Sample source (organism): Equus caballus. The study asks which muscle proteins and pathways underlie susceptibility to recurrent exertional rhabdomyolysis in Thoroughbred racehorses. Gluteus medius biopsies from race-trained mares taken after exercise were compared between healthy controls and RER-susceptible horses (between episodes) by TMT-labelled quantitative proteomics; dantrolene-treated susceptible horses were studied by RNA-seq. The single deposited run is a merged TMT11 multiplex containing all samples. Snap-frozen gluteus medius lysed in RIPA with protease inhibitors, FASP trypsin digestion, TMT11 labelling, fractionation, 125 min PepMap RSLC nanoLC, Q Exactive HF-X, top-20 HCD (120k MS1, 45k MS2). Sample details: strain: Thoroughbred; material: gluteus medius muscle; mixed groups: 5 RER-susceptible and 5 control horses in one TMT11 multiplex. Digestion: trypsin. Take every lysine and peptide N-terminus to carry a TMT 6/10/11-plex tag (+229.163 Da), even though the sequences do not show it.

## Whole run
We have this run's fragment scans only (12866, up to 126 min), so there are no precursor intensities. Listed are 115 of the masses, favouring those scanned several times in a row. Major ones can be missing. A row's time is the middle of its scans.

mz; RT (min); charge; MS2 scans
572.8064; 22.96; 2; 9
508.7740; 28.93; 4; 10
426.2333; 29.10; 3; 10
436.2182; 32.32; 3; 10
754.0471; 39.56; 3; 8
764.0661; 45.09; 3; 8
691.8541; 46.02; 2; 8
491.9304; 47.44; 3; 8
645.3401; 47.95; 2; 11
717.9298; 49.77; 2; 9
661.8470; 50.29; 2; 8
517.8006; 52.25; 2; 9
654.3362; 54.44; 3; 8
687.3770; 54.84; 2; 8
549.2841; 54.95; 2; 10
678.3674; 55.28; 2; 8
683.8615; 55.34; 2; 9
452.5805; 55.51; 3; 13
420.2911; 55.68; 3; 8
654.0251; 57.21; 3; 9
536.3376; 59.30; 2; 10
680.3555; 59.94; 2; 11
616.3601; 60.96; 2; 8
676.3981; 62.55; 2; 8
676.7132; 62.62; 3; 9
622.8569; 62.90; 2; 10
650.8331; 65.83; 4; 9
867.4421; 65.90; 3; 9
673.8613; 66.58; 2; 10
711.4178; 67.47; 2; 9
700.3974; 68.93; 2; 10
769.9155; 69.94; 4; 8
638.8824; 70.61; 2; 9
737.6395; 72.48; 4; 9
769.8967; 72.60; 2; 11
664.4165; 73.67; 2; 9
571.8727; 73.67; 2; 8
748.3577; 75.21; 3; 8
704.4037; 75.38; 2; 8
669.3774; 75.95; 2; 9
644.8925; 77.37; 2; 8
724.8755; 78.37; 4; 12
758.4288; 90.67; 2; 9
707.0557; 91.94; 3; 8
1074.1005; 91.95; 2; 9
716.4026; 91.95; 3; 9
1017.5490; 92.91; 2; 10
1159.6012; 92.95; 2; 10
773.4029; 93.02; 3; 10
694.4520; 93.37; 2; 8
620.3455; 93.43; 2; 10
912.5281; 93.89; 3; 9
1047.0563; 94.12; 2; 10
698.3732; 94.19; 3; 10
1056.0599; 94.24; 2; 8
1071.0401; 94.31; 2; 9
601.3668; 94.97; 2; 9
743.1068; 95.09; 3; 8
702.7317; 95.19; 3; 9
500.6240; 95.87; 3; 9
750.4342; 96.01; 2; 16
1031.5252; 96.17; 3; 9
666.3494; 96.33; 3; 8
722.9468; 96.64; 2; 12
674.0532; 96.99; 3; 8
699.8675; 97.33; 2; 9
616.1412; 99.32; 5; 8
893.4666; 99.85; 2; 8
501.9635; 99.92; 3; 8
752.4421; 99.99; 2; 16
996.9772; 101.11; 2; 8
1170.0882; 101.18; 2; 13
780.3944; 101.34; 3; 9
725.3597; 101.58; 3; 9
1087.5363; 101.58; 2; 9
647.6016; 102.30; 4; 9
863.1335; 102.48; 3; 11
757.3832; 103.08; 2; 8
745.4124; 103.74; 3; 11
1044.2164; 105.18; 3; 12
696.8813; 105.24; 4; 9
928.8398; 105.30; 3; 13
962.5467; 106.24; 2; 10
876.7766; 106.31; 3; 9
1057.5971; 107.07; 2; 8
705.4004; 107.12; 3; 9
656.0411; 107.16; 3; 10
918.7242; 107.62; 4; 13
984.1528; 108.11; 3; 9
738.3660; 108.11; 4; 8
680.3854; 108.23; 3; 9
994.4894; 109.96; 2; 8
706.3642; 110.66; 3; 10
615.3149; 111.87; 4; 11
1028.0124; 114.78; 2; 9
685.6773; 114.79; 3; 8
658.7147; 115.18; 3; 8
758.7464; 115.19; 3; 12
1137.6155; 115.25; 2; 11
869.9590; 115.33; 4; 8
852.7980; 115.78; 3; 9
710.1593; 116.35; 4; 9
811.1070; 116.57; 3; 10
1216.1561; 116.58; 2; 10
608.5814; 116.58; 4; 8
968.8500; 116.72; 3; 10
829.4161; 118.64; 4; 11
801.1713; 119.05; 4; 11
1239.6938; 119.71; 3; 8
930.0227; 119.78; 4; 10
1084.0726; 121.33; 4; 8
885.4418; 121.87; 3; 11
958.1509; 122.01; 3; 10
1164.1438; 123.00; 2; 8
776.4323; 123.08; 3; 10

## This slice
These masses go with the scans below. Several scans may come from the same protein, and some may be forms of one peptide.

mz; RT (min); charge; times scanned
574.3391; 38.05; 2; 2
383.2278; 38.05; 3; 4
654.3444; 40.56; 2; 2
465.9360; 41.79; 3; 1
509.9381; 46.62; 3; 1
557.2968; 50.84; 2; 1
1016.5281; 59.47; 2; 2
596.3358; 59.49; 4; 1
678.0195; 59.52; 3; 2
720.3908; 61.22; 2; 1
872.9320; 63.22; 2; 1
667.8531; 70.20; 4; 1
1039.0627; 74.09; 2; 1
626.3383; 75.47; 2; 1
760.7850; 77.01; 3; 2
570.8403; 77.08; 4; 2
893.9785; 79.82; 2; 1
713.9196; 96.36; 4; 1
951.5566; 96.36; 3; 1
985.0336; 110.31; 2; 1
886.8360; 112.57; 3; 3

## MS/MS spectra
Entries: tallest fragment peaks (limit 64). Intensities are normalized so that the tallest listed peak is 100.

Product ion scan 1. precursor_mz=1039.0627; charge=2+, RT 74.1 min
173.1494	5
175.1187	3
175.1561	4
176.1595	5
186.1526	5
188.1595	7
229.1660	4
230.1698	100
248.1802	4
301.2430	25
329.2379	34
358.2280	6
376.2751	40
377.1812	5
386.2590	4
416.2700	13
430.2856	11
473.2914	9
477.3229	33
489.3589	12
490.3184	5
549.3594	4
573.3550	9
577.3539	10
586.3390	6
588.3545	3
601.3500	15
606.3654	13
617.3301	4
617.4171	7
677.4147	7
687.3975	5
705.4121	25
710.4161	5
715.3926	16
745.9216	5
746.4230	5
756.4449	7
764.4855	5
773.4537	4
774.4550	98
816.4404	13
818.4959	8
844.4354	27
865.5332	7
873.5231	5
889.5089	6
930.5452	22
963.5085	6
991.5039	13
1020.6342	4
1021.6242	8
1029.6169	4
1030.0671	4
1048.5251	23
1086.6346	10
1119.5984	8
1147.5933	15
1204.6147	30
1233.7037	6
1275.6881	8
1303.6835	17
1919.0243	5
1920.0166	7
Peptide matches: {"VSGQNEFGVGVPAETK": 0.99}
Protein: Titin (TTN, A0A5F5PKC5)
What each peak is: 376.2751 [y1]; 477.3229 [y2]; 606.3654 [y3]; 774.4550 [y5]; 873.5231 [y6]; 930.5452 [y7]; 1029.6169 [y8]; 1086.6346 [y9]; 1233.7037 [y10]; 329.2379 [b1]; 416.2700 [b2]; 473.2914 [b3]; 601.3500 [b4]; 715.3926 [b5]; 844.4354 [b6]; 991.5039 [b7]; 1048.5251 [b8]; 1147.5933 [b9]; 1204.6147 [b10]; 1303.6835 [b11]; 588.3545 [y3-H2O]; 756.4449 [y5-H2O]; 301.2430 [a1]; 573.3550 [a4]; 687.3975 [a5]; 816.4404 [a6]; 963.5085 [a7]; 1119.5984 [a9]; 1275.6881 [a11]; 1030.0671 [prec-H2O++]; 230.1698 [whole tag]

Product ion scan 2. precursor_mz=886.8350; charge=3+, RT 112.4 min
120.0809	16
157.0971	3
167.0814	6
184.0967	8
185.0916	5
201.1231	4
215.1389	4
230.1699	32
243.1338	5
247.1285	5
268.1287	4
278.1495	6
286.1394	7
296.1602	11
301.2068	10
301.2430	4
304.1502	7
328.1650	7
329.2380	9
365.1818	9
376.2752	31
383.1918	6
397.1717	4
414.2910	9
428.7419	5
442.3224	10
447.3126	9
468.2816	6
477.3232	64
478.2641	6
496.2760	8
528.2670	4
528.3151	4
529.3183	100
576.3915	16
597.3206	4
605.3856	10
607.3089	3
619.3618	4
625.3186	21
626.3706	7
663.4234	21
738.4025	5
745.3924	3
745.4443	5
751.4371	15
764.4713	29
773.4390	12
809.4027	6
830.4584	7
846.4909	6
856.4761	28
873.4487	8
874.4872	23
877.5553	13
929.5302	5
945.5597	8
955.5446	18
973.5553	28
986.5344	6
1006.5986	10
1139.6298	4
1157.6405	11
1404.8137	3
Peptide matches: {"ALDPFTVPSPPTSLEITSVTK": 0.99}
Protein: Titin (TTN, A0A5F5PKC5)
What each peak is: 376.2752 [y1]; 477.3232 [y2]; 576.3915 [y3]; 663.4234 [y4]; 764.4713 [y5]; 877.5553 [y6]; 1006.5986 [y7]; 1404.8137 [y11]; 751.4371 [y12++]; 301.2068 [b1]; 414.2910 [b2]; 529.3183 [b3]; 626.3706 [b4]; 773.4390 [b5]; 874.4872 [b6]; 973.5553 [b7]; 1157.6405 [b9]; 856.4761 [b6-H2O]; 955.5446 [b7-H2O]; 1139.6298 [b9-H2O]; 745.4443 [a5]; 846.4909 [a6]; 945.5597 [a7]; 157.0971 [internal-PS-CO]; 167.0814 [internal-PS-H2O]; 185.0916 [internal-PS]; 201.1231 [internal-TV]; 215.1389 [internal-IT]; 243.1338 [internal-LE]; 268.1287 [internal-PTS-H2O]; 278.1495 [internal-PPT-H2O]; 286.1394 [internal-PTS]; 296.1602 [internal-PPT]; 383.1918 [internal-SPPT]; 496.2760 [internal-PPTSL]; 528.2670 [internal-PTSLE]; 625.3186 [internal-PPTSLE]; 120.0809 [imm. F]; 230.1699 [whole tag]

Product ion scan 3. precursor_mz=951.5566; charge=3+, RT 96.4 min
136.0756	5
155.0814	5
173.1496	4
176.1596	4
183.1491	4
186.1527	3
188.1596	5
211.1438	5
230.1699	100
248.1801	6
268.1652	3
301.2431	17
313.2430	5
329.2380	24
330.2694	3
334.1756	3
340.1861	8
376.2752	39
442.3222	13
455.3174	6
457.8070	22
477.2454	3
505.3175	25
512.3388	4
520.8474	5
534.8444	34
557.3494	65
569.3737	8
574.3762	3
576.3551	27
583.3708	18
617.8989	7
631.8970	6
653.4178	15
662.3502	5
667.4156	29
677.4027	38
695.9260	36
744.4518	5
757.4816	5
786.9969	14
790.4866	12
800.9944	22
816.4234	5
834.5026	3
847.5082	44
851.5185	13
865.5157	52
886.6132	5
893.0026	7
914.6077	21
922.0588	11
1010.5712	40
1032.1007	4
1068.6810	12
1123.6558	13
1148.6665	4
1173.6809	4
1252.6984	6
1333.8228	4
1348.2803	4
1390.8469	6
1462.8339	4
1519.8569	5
Peptide matches: {"VLDKPGPPAGPLEIYGLTAEK": 0.99}
Protein: Titin (TTN, A0A5F5PKC5)
What each peak is: 376.2752 [y1]; 505.3175 [y2]; 576.3551 [y3]; 677.4027 [y4]; 790.4866 [y5]; 847.5082 [y6]; 1010.5712 [y7]; 1123.6558 [y8]; 1252.6984 [y9]; 1462.8339 [y11]; 1519.8569 [y12]; 893.0026 [y15++]; 1148.6665 [y18++]; 329.2380 [b1]; 442.3222 [b2]; 557.3494 [b3]; 914.6077 [b4]; 457.8070 [b4++]; 1068.6810 [b6]; 534.8444 [b6++]; 583.3708 [b7++]; 631.8970 [b8++]; 1333.8228 [b9]; 667.4156 [b9++]; 1390.8469 [b10]; 695.9260 [b10++]; 744.4518 [b11++]; 800.9944 [b12++]; 865.5157 [b13++]; 922.0588 [b14++]; 1032.1007 [b16++]; 301.2431 [a1]; 886.6132 [a4]; 155.0814 [internal-PG]; 183.1491 [internal-PL-CO]; 211.1438 [internal-PL]; 268.1652 [internal-GPL]; 334.1756 [internal-IYG]; 340.1861 [internal-PLE]; 455.3174 [internal-KP]; 477.2454 [internal-PGPPAG]; 512.3388 [internal-KPG]; 136.0756 [imm. Y]; 230.1699 [whole tag]

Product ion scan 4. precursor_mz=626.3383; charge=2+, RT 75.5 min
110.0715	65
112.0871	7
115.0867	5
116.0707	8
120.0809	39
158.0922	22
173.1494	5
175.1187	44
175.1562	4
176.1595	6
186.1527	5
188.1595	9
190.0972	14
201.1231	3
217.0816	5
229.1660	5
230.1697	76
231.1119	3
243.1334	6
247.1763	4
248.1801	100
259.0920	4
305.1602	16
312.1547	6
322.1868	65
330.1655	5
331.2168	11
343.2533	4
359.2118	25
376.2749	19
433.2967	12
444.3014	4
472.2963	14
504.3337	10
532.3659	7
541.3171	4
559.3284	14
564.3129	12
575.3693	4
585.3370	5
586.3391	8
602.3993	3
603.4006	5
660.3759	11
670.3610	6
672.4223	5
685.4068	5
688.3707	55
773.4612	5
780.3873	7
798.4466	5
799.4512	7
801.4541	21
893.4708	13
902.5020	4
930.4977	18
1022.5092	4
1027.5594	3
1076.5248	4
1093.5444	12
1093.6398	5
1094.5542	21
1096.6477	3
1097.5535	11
Peptide matches: {"ELSELEFR": 0.99}
Protein: Titin (TTN, A0A5F5PKC5)
What each peak is: 175.1187 [y1]; 322.1868 [y2]; 564.3129 [y4]; 780.3873 [y6]; 893.4708 [y7]; 359.2118 [b1]; 472.2963 [b2]; 559.3284 [b3]; 688.3707 [b4]; 801.4541 [b5]; 930.4977 [b6]; 158.0922 [y1-NH3]; 305.1602 [y2-NH3]; 541.3171 [b3-H2O]; 670.3610 [b4-H2O]; 331.2168 [a1]; 444.3014 [a2]; 660.3759 [a4]; 773.4612 [a5]; 902.5020 [a6]; 201.1231 [internal-LS]; 217.0816 [internal-SE]; 243.1334 [internal-EL]; 312.1547 [internal-LSE-H2O]; 330.1655 [internal-LSE]; 112.0871 [imm. R-NH3]; 120.0809 [imm. F]; 230.1697 [whole tag]

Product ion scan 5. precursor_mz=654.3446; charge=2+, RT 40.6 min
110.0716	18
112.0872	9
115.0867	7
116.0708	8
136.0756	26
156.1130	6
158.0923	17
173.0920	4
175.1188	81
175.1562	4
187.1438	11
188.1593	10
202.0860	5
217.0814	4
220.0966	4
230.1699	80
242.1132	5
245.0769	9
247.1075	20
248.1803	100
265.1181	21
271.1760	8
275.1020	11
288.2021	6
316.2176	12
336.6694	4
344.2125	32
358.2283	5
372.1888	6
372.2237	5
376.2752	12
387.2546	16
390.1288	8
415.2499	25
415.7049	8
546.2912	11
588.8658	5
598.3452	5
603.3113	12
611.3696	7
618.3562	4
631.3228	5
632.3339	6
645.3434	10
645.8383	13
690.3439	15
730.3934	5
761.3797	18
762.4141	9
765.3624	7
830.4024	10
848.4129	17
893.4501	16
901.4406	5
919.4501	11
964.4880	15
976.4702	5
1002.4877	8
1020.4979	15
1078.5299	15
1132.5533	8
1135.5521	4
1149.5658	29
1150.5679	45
Peptide matches: {"NAMGSASATIR": 0.99}
Protein: Titin (TTN, A0A5F5PKC5)
What each peak is: 175.1188 [y1]; 288.2021 [y2]; 618.3562 [y6]; 762.4141 [y8]; 893.4501 [y9]; 964.4880 [y10]; 344.2125 [b1]; 415.2499 [b2]; 546.2912 [b3]; 603.3113 [b4]; 690.3439 [b5]; 761.3797 [b6]; 848.4129 [b7]; 919.4501 [b8]; 1020.4979 [b9]; 158.0923 [y1-NH3]; 271.1760 [y2-NH3]; 372.2237 [y3-NH3]; 830.4024 [b7-H2O]; 901.4406 [b8-H2O]; 1002.4877 [b9-H2O]; 316.2176 [a1]; 387.2546 [a2]; 645.3434 [prec-H2O++]; 645.8383 [prec-NH3++]; 173.0920 [internal-AT]; 112.0872 [imm. R-NH3]; 230.1699 [whole tag]

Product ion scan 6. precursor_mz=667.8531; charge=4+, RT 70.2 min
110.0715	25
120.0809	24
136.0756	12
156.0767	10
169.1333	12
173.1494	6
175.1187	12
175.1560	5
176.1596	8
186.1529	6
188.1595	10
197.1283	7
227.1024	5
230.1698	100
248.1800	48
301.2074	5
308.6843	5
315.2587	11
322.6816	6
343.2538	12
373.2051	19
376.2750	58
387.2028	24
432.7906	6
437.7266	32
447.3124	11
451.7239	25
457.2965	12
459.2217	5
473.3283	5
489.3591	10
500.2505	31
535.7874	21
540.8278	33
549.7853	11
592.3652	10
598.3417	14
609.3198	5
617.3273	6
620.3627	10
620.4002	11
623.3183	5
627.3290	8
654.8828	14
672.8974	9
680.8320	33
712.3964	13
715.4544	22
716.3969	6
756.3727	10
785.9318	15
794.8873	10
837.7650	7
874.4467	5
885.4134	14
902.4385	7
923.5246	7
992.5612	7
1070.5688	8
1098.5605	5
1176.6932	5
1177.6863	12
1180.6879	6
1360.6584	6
Peptide matches: {"EREEEPVFDLDSEMKK": 0.99}
Protein: Titin (TTN, A0A5F5PKC5)
What each peak is: 376.2750 [y1]; 432.7906 [y3++]; 540.8278 [y5++]; 598.3417 [y6++]; 654.8828 [y7++]; 712.3964 [y8++]; 785.9318 [y9++]; 322.6816 [b3++]; 387.2028 [b4++]; 902.4385 [b5]; 451.7239 [b5++]; 500.2505 [b6++]; 1098.5605 [b7]; 549.7853 [b7++]; 623.3183 [b8++]; 1360.6584 [b9]; 680.8320 [b9++]; 794.8873 [b11++]; 627.3290 [b3-NH3]; 756.3727 [b4-NH3]; 885.4134 [b5-NH3]; 874.4467 [a5]; 1070.5688 [a7]; 169.1333 [internal-PV-CO]; 197.1283 [internal-PV]; 227.1024 [internal-EP]; 459.2217 [internal-PVFD]; 120.0809 [imm. F]; 230.1698 [whole tag]

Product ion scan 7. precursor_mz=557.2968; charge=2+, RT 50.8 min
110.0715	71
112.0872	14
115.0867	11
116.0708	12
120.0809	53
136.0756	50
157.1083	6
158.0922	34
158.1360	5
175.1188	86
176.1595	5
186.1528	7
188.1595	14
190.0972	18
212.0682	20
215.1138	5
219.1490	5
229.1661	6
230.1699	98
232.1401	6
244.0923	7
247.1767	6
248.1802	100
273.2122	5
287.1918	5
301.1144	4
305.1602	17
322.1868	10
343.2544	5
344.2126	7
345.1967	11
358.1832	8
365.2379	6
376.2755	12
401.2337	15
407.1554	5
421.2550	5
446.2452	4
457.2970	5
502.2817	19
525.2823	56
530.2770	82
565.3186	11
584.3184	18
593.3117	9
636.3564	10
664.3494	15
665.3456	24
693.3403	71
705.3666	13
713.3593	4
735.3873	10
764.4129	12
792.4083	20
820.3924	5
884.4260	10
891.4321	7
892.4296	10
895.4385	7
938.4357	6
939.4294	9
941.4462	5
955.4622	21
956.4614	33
Peptide matches: {"GNEYVFR": 0.99}
Protein: Titin (TTN, A0A5F5PKC5)
What each peak is: 175.1188 [y1]; 322.1868 [y2]; 421.2550 [y3]; 584.3184 [y4]; 713.3593 [y5]; 287.1918 [b1]; 401.2337 [b2]; 530.2770 [b3]; 693.3403 [b4]; 792.4083 [b5]; 157.1083 [y1-H2O]; 158.0922 [y1-NH3]; 305.1602 [y2-NH3]; 502.2817 [a3]; 665.3456 [a4]; 764.4129 [a5]; 407.1554 [internal-NEY]; 112.0872 [imm. R-NH3]; 120.0809 [imm. F]; 136.0756 [imm. Y]; 230.1699 [whole tag]

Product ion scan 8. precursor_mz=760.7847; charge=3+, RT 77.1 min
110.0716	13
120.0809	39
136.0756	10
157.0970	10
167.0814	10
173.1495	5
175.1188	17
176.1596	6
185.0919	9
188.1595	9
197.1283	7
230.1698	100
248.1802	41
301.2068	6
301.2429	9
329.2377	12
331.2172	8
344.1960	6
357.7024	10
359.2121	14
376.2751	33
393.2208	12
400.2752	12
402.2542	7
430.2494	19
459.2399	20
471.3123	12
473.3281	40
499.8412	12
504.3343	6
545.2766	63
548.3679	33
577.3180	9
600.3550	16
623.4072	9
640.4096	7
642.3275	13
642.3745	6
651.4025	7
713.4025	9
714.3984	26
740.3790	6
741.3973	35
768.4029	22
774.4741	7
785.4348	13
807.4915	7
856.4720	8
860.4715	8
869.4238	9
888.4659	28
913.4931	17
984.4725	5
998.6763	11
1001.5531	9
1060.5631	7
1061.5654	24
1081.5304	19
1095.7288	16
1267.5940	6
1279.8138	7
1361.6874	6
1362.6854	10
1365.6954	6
Peptide matches: {"AEDPVFLPSPPAKPK": 0.99}
Protein: Titin (TTN, A0A5F5PKC5)
What each peak is: 376.2751 [y1]; 473.3281 [y2]; 998.6763 [y5]; 499.8412 [y5++]; 1095.7288 [y6]; 548.3679 [y6++]; 1279.8138 [y8]; 640.4096 [y8++]; 301.2068 [b1]; 430.2494 [b2]; 545.2766 [b3]; 642.3275 [b4]; 741.3973 [b5]; 888.4659 [b6]; 1001.5531 [b7]; 402.2542 [a2]; 713.4025 [a5]; 860.4715 [a6]; 344.1960 [internal-PVF]; 623.4072 [internal-PPAK]; 807.4915 [internal-PSPPAK]; 120.0809 [imm. F]; 230.1698 [whole tag]

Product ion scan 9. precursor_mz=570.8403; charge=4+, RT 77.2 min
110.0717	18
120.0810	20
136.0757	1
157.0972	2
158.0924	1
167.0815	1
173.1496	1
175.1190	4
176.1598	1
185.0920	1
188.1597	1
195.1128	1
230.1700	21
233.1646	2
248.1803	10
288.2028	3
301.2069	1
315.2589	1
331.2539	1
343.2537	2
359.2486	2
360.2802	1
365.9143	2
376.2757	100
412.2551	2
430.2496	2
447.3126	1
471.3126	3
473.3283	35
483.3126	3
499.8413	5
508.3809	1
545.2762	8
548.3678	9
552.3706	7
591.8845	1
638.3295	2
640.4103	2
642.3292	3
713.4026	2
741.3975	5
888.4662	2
Same neutral mass as scan 8, at another charge and at about the same time. Recurring here: that scan's b4, b5, b6, y1, y2, y5++, y6++ and y8++.
Peptide matches: {"AEDPVFLPSPPAKPK": 0.99}
Protein: Titin (TTN, A0A5F5PKC5)
What each peak is: 376.2757 [y1]; 473.3283 [y2]; 499.8413 [y5++]; 548.3678 [y6++]; 365.9143 [y6+++]; 591.8845 [y7++]; 640.4103 [y8++]; 301.2069 [b1]; 430.2496 [b2]; 545.2762 [b3]; 642.3292 [b4]; 741.3975 [b5]; 888.4662 [b6]; 359.2486 [y1-NH3]; 713.4026 [a5]; 157.0972 [internal-PS-CO]; 167.0815 [internal-PS-H2O]; 185.0920 [internal-PS]; 195.1128 [internal-PP]; 120.0810 [imm. F]; 230.1700 [whole tag]

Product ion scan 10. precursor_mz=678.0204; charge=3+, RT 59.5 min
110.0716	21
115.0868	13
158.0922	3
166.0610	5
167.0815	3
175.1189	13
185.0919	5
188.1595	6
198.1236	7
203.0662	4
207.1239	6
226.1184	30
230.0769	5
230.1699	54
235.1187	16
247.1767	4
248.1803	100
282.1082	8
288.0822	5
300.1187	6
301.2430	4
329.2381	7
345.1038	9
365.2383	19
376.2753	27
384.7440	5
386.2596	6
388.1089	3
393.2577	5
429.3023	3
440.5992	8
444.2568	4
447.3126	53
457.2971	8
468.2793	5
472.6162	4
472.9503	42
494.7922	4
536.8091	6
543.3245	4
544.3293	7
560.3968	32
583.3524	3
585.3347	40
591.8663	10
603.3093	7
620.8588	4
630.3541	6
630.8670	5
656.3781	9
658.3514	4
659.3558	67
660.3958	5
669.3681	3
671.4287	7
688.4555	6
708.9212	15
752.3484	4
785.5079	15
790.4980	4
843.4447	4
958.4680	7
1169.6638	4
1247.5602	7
Peptide matches: {"VGASDPSDSSDPQIAK": 0.99}
Protein: Titin (TTN, A0A5F5PKC5)
What each peak is: 376.2753 [y1]; 447.3126 [y2]; 560.3968 [y3]; 688.4555 [y4]; 785.5079 [y5]; 393.2577 [y5++]; 329.2381 [b1]; 386.2596 [b2]; 457.2971 [b3]; 544.3293 [b4]; 659.3558 [b5]; 843.4447 [b7]; 958.4680 [b8]; 1247.5602 [b11]; 671.4287 [y4-NH3]; 384.7440 [y5-NH3++]; 301.2430 [a1]; 429.3023 [a3]; 282.1082 [internal-SDP-H2O]; 300.1187 [internal-SDP]; 230.1699 [whole tag]

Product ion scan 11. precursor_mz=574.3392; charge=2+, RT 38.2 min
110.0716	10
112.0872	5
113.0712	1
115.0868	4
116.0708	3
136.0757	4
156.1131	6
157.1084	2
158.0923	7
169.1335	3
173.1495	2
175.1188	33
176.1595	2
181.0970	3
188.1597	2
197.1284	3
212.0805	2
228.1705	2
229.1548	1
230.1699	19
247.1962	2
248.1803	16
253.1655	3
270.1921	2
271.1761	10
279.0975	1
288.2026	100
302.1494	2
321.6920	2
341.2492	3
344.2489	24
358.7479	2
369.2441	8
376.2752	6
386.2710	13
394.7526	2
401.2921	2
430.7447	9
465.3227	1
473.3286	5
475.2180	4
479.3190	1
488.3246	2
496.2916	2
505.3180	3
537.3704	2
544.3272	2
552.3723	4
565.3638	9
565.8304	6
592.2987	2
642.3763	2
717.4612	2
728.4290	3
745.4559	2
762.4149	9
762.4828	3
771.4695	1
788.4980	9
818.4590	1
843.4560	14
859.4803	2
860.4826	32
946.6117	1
Peptide matches: {"RPVYDLR": 0.95}
Protein: Titin (TTN, A0A5F5PKC5)
What each peak is: 175.1188 [y1]; 288.2026 [y2]; 762.4149 [y6]; 386.2710 [b1]; 745.4559 [b4]; 860.4826 [b5]; 430.7447 [b5++]; 157.1084 [y1-H2O]; 158.0923 [y1-NH3]; 270.1921 [y2-H2O]; 271.1761 [y2-NH3]; 565.3638 [b3-NH3]; 728.4290 [b4-NH3]; 843.4560 [b5-NH3]; 717.4612 [a4]; 565.8304 [prec-NH3++]; 169.1335 [internal-PV-CO]; 197.1284 [internal-PV]; 279.0975 [internal-YD]; 475.2180 [internal-PVYD]; 112.0872 [imm. R-NH3]; 136.0757 [imm. Y]; 230.1699 [whole tag]

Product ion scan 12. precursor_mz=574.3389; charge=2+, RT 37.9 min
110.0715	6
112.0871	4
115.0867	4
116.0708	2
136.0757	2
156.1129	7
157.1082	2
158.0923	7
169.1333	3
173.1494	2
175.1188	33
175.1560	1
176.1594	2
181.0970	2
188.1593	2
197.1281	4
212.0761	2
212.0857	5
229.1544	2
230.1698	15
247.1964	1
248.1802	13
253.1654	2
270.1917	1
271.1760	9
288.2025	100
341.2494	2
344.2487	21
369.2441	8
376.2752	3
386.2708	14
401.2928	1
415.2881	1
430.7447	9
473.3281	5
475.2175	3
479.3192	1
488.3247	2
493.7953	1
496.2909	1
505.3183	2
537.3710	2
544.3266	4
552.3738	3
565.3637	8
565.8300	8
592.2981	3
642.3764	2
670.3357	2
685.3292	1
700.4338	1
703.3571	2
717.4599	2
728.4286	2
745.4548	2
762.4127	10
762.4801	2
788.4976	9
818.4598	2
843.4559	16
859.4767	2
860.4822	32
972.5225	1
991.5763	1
Same precursor as scan 11 and at about the same time. Shared peaks include scan 11's b1, b4, b5, b5++, y1, y2 and y6.
Peptide matches: {"RPVYDLR": 0.98}
Protein: Titin (TTN, A0A5F5PKC5)
What each peak is: 175.1188 [y1]; 288.2025 [y2]; 762.4127 [y6]; 386.2708 [b1]; 745.4548 [b4]; 860.4822 [b5]; 430.7447 [b5++]; 157.1082 [y1-H2O]; 158.0923 [y1-NH3]; 270.1917 [y2-H2O]; 271.1760 [y2-NH3]; 565.3637 [b3-NH3]; 728.4286 [b4-NH3]; 843.4559 [b5-NH3]; 717.4599 [a4]; 565.8300 [prec-NH3++]; 169.1333 [internal-PV-CO]; 197.1281 [internal-PV]; 475.2175 [internal-PVYD]; 112.0871 [imm. R-NH3]; 136.0757 [imm. Y]; 230.1698 [whole tag]

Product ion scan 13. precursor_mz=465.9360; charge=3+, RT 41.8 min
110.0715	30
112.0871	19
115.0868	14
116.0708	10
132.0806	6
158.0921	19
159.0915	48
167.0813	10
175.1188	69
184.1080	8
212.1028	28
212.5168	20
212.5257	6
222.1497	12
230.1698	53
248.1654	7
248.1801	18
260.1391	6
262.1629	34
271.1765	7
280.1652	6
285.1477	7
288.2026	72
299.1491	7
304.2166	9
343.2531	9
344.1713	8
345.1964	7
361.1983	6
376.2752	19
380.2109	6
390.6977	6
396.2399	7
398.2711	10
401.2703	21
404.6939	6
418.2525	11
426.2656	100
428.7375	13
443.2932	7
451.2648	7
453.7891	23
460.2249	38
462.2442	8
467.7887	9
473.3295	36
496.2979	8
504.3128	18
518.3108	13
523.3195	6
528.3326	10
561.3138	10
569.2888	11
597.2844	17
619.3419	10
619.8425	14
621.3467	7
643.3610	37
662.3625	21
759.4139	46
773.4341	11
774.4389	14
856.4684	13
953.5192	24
Peptide matches: {"GRPPPTVTWR": 0.99}
Protein: Titin (TTN, A0A5F5PKC5)
What each peak is: 175.1188 [y1]; 361.1983 [y2]; 462.2442 [y3]; 561.3138 [y4]; 662.3625 [y5]; 759.4139 [y6]; 380.2109 [y6++]; 856.4684 [y7]; 428.7375 [y7++]; 953.5192 [y8]; 443.2932 [b2]; 222.1497 [b2++]; 418.2525 [b6++]; 467.7887 [b7++]; 518.3108 [b8++]; 158.0921 [y1-NH3]; 344.1713 [y2-NH3]; 426.2656 [b2-NH3]; 523.3195 [b3-NH3]; 262.1629 [b3-NH3++]; 112.0871 [imm. R-NH3]; 159.0915 [imm. W]; 230.1698 [whole tag]

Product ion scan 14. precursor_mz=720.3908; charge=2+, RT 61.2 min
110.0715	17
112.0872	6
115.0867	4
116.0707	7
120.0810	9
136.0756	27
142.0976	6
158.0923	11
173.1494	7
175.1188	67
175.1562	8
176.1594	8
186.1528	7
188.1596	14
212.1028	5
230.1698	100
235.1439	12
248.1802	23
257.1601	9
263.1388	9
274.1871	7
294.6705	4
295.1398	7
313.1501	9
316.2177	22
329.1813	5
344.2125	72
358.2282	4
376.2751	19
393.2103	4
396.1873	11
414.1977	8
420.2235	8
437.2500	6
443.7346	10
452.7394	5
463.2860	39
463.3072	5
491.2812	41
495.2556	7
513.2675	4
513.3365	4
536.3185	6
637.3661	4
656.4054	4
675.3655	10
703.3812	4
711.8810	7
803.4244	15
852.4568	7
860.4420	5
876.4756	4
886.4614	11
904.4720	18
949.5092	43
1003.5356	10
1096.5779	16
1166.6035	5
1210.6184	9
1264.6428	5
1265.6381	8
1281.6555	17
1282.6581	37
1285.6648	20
Peptide matches: {"NFPSQTVYVR": 0.99}
Protein: Titin (TTN, A0A5F5PKC5)
What each peak is: 175.1188 [y1]; 274.1871 [y2]; 437.2500 [y3]; 536.3185 [y4]; 637.3661 [y5]; 852.4568 [y7]; 949.5092 [y8]; 1096.5779 [y9]; 344.2125 [b1]; 491.2812 [b2]; 675.3655 [b4]; 803.4244 [b5]; 904.4720 [b6]; 1003.5356 [b7]; 1166.6035 [b8]; 158.0923 [y1-NH3]; 257.1601 [y2-NH3]; 420.2235 [y3-NH3]; 886.4614 [b6-H2O]; 316.2177 [a1]; 463.2860 [a2]; 876.4756 [a6]; 711.8810 [prec-NH3++]; 235.1439 [internal-VY-CO]; 263.1388 [internal-VY]; 295.1398 [internal-PSQ-H2O]; 313.1501 [internal-PSQ]; 329.1813 [internal-QTV]; 414.1977 [internal-PSQT]; 513.2675 [internal-PSQTV]; 112.0872 [imm. R-NH3]; 120.0810 [imm. F]; 136.0756 [imm. Y]; 230.1698 [whole tag]

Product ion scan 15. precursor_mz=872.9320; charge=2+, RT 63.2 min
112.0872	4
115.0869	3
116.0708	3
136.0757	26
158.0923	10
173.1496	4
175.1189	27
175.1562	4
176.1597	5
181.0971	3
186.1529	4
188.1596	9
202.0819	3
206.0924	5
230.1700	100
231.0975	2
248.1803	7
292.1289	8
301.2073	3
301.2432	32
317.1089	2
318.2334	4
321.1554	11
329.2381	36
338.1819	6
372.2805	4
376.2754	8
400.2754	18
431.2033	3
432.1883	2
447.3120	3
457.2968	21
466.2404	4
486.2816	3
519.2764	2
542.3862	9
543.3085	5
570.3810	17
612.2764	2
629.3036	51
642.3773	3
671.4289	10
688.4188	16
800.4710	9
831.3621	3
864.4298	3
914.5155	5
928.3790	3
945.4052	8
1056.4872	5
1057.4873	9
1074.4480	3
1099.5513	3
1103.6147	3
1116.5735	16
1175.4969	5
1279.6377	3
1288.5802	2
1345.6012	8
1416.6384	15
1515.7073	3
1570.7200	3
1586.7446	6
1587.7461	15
Peptide matches: {"VAGLTENSDYQYR": 0.99}
Protein: Titin (TTN, A0A5F5PKC5)
What each peak is: 175.1189 [y1]; 338.1819 [y2]; 466.2404 [y3]; 629.3036 [y4]; 831.3621 [y6]; 945.4052 [y7]; 1074.4480 [y8]; 1175.4969 [y9]; 1288.5802 [y10]; 1345.6012 [y11]; 1416.6384 [y12]; 329.2381 [b1]; 400.2754 [b2]; 457.2968 [b3]; 570.3810 [b4]; 671.4289 [b5]; 800.4710 [b6]; 914.5155 [b7]; 1116.5735 [b9]; 1279.6377 [b10]; 158.0923 [y1-NH3]; 321.1554 [y2-NH3]; 612.2764 [y4-NH3]; 928.3790 [y7-NH3]; 1099.5513 [b9-NH3]; 301.2432 [a1]; 372.2805 [a2]; 542.3862 [a4]; 864.4298 [prec-NH3++]; 202.0819 [internal-NS]; 231.0975 [internal-TE]; 292.1289 [internal-YQ]; 317.1089 [internal-NSD]; 112.0872 [imm. R-NH3]; 136.0757 [imm. Y]; 230.1700 [whole tag]

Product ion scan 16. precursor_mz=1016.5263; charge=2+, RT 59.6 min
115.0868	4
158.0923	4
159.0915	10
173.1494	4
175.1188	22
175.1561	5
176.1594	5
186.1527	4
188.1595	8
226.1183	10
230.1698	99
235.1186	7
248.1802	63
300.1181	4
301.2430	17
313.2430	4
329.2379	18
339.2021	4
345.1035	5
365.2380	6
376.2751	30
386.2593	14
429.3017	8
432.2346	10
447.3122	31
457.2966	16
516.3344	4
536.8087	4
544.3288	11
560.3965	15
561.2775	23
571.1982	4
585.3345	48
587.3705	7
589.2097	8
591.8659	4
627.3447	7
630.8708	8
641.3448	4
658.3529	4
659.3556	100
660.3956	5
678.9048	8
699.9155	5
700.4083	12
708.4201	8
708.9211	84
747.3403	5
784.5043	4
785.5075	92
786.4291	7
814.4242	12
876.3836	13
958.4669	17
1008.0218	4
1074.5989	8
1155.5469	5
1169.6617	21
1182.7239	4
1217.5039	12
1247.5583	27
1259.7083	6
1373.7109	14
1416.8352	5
Same neutral mass as scan 10, in a different charge state and at about the same time. Shared peaks include that scan's b4, b5, b8, b11, y1, y2, y3 and y5.
Peptide matches: {"VGASDPSDSSDPQIAK": 0.99}
Protein: Titin (TTN, A0A5F5PKC5)
What each peak is: 376.2751 [y1]; 447.3122 [y2]; 560.3965 [y3]; 785.5075 [y5]; 1074.5989 [y8]; 1373.7109 [y11]; 329.2379 [b1]; 386.2593 [b2]; 457.2966 [b3]; 544.3288 [b4]; 659.3556 [b5]; 958.4669 [b8]; 1247.5583 [b11]; 641.3448 [b5-H2O]; 301.2430 [a1]; 429.3017 [a3]; 516.3344 [a4]; 1008.0218 [prec-NH3++]; 226.1183 [internal-PQ]; 300.1181 [internal-SDP]; 339.2021 [internal-PQI]; 589.2097 [internal-PSDSSD]; 230.1698 [whole tag]

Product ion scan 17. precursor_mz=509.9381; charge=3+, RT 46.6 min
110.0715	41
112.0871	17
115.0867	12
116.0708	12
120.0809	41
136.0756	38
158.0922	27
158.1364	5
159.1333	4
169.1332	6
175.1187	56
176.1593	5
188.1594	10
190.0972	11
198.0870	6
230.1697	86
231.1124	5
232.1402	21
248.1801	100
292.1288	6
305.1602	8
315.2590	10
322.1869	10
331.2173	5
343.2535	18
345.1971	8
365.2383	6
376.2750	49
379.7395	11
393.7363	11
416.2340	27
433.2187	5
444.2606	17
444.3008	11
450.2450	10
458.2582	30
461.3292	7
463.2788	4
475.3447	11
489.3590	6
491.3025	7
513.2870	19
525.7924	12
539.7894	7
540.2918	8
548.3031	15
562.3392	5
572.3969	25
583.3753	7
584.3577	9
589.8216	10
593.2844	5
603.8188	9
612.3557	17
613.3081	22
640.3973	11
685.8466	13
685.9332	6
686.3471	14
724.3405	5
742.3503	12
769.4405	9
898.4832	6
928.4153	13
Peptide matches: {"LTRGEEYQFR": 0.99}
Protein: Titin (TTN, A0A5F5PKC5)
What each peak is: 175.1187 [y1]; 322.1869 [y2]; 450.2450 [y3]; 613.3081 [y4]; 742.3503 [y5]; 928.4153 [y7]; 593.2844 [y9++]; 343.2535 [b1]; 444.3008 [b2]; 393.7363 [b5++]; 458.2582 [b6++]; 539.7894 [b7++]; 603.8188 [b8++]; 158.0922 [y1-NH3]; 305.1602 [y2-NH3]; 433.2187 [y3-NH3]; 724.3405 [y5-H2O]; 583.3753 [b3-NH3]; 640.3973 [b4-NH3]; 769.4405 [b5-NH3]; 898.4832 [b6-NH3]; 315.2590 [a1]; 112.0871 [imm. R-NH3]; 120.0809 [imm. F]; 136.0756 [imm. Y]; 230.1697 [whole tag]; 540.2918 [b7++ iso1]

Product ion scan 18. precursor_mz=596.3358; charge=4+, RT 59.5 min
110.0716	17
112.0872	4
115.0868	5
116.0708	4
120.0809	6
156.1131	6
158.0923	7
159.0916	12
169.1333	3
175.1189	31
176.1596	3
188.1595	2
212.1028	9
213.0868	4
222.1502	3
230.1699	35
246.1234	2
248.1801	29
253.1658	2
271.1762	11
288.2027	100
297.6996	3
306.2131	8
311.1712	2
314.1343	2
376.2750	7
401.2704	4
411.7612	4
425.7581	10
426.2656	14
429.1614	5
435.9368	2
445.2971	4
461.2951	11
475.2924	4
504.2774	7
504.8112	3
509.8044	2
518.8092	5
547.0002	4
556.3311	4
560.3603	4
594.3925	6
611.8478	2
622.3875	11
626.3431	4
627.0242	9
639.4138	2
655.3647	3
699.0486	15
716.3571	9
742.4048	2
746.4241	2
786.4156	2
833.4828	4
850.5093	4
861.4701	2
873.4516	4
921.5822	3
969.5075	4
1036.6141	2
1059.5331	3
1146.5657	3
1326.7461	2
Peptide matches: {"GRPVPNVSWSKPDTDLR": 0.99}
Protein: Titin (TTN, A0A5F5PKC5)
What each peak is: 175.1189 [y1]; 288.2027 [y2]; 504.2774 [y4]; 716.3571 [y6]; 222.1502 [b2++]; 639.4138 [b4]; 850.5093 [b6]; 425.7581 [b6++]; 475.2924 [b7++]; 1036.6141 [b8]; 518.8092 [b8++]; 611.8478 [b9++]; 655.3647 [b10++]; 556.3311 [b11+++]; 627.0242 [b13+++]; 699.0486 [b15+++]; 158.0923 [y1-NH3]; 271.1762 [y2-NH3]; 426.2656 [b2-NH3]; 622.3875 [b4-NH3]; 833.4828 [b6-NH3]; 509.8044 [b8-H2O++]; 212.1028 [internal-PN]; 213.0868 [internal-PD]; 311.1712 [internal-VPN]; 314.1343 [internal-PDT]; 429.1614 [internal-PDTD]; 445.2971 [internal-SK]; 112.0872 [imm. R-NH3]; 159.0916 [imm. W]; 230.1699 [whole tag]

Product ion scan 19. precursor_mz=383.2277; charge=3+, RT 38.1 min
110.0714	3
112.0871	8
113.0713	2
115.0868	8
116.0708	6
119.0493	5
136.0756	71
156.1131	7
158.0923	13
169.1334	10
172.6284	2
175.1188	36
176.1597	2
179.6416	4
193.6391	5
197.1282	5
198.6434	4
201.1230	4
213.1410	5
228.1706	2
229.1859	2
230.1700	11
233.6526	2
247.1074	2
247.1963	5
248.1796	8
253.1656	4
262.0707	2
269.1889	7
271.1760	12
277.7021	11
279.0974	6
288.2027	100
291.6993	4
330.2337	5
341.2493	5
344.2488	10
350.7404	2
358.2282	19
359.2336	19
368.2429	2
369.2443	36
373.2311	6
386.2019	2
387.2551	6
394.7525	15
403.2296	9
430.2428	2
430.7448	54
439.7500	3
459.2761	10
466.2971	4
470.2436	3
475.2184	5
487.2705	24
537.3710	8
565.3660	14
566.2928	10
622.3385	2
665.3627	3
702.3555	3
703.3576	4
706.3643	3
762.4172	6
Same neutral mass as scan 12, in a different charge state and at about the same time. Shared peaks include scan 12's b5++, y1, y2 and y6.
Peptide matches: {"RPVYDLR": 0.99}
Protein: Titin (TTN, A0A5F5PKC5)
What each peak is: 175.1188 [y1]; 288.2027 [y2]; 403.2296 [y3]; 566.2928 [y4]; 665.3627 [y5]; 762.4172 [y6]; 193.6391 [b1++]; 291.6993 [b3++]; 373.2311 [b4++]; 430.7448 [b5++]; 158.0923 [y1-NH3]; 271.1760 [y2-NH3]; 386.2019 [y3-NH3]; 466.2971 [b2-NH3]; 233.6526 [b2-NH3++]; 565.3660 [b3-NH3]; 169.1334 [internal-PV-CO]; 197.1282 [internal-PV]; 279.0974 [internal-YD]; 475.2184 [internal-PVYD]; 112.0871 [imm. R-NH3]; 136.0756 [imm. Y]; 230.1700 [whole tag]

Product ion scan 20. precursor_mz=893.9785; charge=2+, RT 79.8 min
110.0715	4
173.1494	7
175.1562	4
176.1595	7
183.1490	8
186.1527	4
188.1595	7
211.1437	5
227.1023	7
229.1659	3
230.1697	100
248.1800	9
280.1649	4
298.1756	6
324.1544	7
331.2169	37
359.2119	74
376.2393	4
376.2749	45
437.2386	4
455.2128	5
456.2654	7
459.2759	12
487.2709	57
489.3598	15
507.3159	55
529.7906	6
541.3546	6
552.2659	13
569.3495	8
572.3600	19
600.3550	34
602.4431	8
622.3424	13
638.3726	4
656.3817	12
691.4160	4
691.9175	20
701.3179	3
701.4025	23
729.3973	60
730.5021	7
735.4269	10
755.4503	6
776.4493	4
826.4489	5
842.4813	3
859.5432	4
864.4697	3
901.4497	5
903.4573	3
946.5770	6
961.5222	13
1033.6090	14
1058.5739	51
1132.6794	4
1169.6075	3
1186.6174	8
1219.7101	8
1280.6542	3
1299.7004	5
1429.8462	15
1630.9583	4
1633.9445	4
Peptide matches: {"EQLEPPEIDMK": 0.99}
Protein: Titin (TTN, A0A5F5PKC5)
What each peak is: 376.2749 [y1]; 507.3159 [y2]; 622.3424 [y3]; 735.4269 [y4]; 864.4697 [y5]; 961.5222 [y6]; 1058.5739 [y7]; 529.7906 [y7++]; 359.2119 [b1]; 487.2709 [b2]; 600.3550 [b3]; 729.3973 [b4]; 826.4489 [b5]; 1280.6542 [b9]; 1169.6075 [y8-H2O]; 331.2169 [a1]; 459.2759 [a2]; 572.3600 [a3]; 701.4025 [a4]; 227.1023 [internal-EP]; 324.1544 [internal-EPP]; 437.2386 [internal-LEPP]; 455.2128 [internal-PEID]; 552.2659 [internal-PPEID]; 230.1697 [whole tag]

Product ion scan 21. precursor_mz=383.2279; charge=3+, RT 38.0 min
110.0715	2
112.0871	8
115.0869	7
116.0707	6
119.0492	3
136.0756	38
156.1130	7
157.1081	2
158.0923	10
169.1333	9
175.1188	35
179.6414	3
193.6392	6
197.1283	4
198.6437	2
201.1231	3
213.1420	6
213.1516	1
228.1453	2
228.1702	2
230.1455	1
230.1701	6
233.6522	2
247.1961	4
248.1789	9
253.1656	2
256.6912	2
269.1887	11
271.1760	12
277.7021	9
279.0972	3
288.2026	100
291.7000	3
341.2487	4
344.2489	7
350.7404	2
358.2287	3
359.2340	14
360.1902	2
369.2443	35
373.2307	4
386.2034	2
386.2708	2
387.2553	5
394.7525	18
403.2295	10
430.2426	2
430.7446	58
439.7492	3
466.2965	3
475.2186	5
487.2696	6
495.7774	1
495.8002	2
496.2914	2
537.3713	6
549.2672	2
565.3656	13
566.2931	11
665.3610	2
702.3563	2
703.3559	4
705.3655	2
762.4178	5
The same precursor as scan 19 and at about the same time. Shared peaks include scan 19's b4++, b5++, y1, y2, y3, y4, y5 and y6.
Peptide matches: {"RPVYDLR": 0.99}
Protein: Titin (TTN, A0A5F5PKC5)
What each peak is: 175.1188 [y1]; 288.2026 [y2]; 403.2295 [y3]; 566.2931 [y4]; 665.3610 [y5]; 762.4178 [y6]; 386.2708 [b1]; 193.6392 [b1++]; 291.7000 [b3++]; 373.2307 [b4++]; 430.7446 [b5++]; 157.1081 [y1-H2O]; 158.0923 [y1-NH3]; 271.1760 [y2-NH3]; 386.2034 [y3-NH3]; 549.2672 [y4-NH3]; 466.2965 [b2-NH3]; 233.6522 [b2-NH3++]; 565.3656 [b3-NH3]; 169.1333 [internal-PV-CO]; 197.1283 [internal-PV]; 279.0972 [internal-YD]; 360.1902 [internal-PVY]; 475.2186 [internal-PVYD]; 112.0871 [imm. R-NH3]; 136.0756 [imm. Y]; 230.1701 [whole tag]

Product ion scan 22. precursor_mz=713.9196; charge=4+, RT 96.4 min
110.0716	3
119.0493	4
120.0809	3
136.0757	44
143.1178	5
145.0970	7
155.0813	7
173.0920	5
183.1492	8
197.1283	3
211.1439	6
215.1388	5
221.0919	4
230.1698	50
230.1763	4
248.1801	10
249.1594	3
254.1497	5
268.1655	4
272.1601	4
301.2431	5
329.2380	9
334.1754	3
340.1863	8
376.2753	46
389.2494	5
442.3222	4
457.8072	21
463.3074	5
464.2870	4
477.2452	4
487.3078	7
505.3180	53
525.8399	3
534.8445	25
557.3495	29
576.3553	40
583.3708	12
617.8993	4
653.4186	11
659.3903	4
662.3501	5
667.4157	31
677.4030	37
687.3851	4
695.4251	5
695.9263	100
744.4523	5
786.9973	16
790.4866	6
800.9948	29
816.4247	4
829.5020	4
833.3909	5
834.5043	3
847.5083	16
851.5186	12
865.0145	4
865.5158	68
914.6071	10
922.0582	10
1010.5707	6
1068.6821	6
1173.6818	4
Same neutral mass as scan 3, in a different charge state and at about the same time. The peaks in common include that scan's b14++, y1, y2, y3, y4, y5, y6 and y7.
Peptide matches: {"VLDKPGPPAGPLEIYGLTAEK": 0.99}
Protein: Titin (TTN, A0A5F5PKC5)
What each peak is: 376.2753 [y1]; 505.3180 [y2]; 576.3553 [y3]; 677.4030 [y4]; 790.4866 [y5]; 847.5083 [y6]; 1010.5707 [y7]; 329.2380 [b1]; 442.3222 [b2]; 557.3495 [b3]; 914.6071 [b4]; 457.8072 [b4++]; 1068.6821 [b6]; 534.8445 [b6++]; 583.3708 [b7++]; 667.4157 [b9++]; 695.9263 [b10++]; 744.4523 [b11++]; 800.9948 [b12++]; 865.5158 [b13++]; 922.0582 [b14++]; 487.3078 [y2-H2O]; 659.3903 [y4-H2O]; 829.5020 [y6-H2O]; 525.8399 [b6-H2O++]; 301.2431 [a1]; 145.0970 [internal-TA-CO]; 155.0813 [internal-PG]; 173.0920 [internal-TA]; 183.1492 [internal-PL-CO]; 197.1283 [internal-LT-H2O]; 211.1439 [internal-PL]; 215.1388 [internal-LT]; 221.0919 [internal-YG]; 254.1497 [internal-GLT-H2O]; 268.1655 [internal-GPL]; 272.1601 [internal-GLT]; 334.1754 [internal-IYG]; 340.1863 [internal-PLE]; 477.2452 [internal-PGPPAG]; 136.0757 [imm. Y]; 230.1698 [whole tag]

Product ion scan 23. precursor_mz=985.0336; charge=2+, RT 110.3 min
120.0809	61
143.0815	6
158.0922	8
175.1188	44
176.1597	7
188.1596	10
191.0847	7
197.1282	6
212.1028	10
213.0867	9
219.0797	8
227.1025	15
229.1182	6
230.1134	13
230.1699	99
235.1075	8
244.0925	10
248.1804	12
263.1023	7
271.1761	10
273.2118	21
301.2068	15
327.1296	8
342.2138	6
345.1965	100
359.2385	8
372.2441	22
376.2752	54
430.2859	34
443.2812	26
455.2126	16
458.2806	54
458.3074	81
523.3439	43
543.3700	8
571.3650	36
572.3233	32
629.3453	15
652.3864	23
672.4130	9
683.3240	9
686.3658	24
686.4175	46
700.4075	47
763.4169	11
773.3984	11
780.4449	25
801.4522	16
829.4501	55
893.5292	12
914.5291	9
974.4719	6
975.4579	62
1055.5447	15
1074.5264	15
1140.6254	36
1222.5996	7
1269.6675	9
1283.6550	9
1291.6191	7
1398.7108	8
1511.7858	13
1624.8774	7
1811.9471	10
Peptide matches: {"DILEEPEIDLDVALR": 0.99}
Protein: Titin (TTN, A0A5F5PKC5)
What each peak is: 175.1188 [y1]; 359.2385 [y3]; 458.3074 [y4]; 686.4175 [y6]; 801.4522 [y7]; 914.5291 [y8]; 1140.6254 [y10]; 1269.6675 [y11]; 1398.7108 [y12]; 1624.8774 [y14]; 345.1965 [b1]; 458.2806 [b2]; 571.3650 [b3]; 700.4075 [b4]; 829.4501 [b5]; 1055.5447 [b7]; 1283.6550 [b9]; 158.0922 [y1-NH3]; 271.1761 [y2-NH3]; 342.2138 [y3-NH3]; 430.2859 [a2]; 543.3700 [a3]; 672.4130 [a4]; 227.1025 [internal-EP]; 229.1182 [internal-ID]; 455.2126 [internal-PEID]; 683.3240 [internal-PEIDLD]; 230.1699 [whole tag]

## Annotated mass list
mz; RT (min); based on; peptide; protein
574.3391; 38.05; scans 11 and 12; RPVYDLR; TTN
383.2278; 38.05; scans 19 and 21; RPVYDLR; TTN
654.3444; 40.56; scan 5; NAMGSASATIR; TTN
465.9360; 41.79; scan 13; GRPPPTVTWR; TTN
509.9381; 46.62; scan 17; LTRGEEYQFR; TTN
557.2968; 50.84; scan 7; GNEYVFR; TTN
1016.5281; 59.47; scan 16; VGASDPSDSSDPQIAK; TTN
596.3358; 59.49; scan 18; GRPVPNVSWSKPDTDLR; TTN
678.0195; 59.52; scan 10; VGASDPSDSSDPQIAK; TTN
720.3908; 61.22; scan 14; NFPSQTVYVR; TTN
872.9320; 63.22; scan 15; VAGLTENSDYQYR; TTN
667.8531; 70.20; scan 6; EREEEPVFDLDSEMKK; TTN
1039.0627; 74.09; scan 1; VSGQNEFGVGVPAETK; TTN
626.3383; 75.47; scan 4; ELSELEFR; TTN
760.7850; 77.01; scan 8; AEDPVFLPSPPAKPK; TTN
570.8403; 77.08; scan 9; AEDPVFLPSPPAKPK; TTN
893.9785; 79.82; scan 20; EQLEPPEIDMK; TTN
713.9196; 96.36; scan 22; VLDKPGPPAGPLEIYGLTAEK; TTN
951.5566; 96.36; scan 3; VLDKPGPPAGPLEIYGLTAEK; TTN
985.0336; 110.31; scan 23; DILEEPEIDLDVALR; TTN
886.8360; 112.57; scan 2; ALDPFTVPSPPTSLEITSVTK; TTN

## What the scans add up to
- Scans 1, 2, 3, 4, 5, 6, 7, 8, 9, 10, 11, 12, 13, 14, 15, 16, 17, 18, 19, 20, 21, 22 and 23: 17 peptides of Titin (TTN, A0A5F5PKC5). These scans cover residues 26769-26789, 26866-26886, 26925-26931, 26967-26981, 27053-27084, 27102-27118, 27241-27256, 27359-27379, 27524-27533, 27839-27849, 27923-27929, 28017-28029, 28154-28168, 28187-28196 and 28417-28424 of its 34359 residues.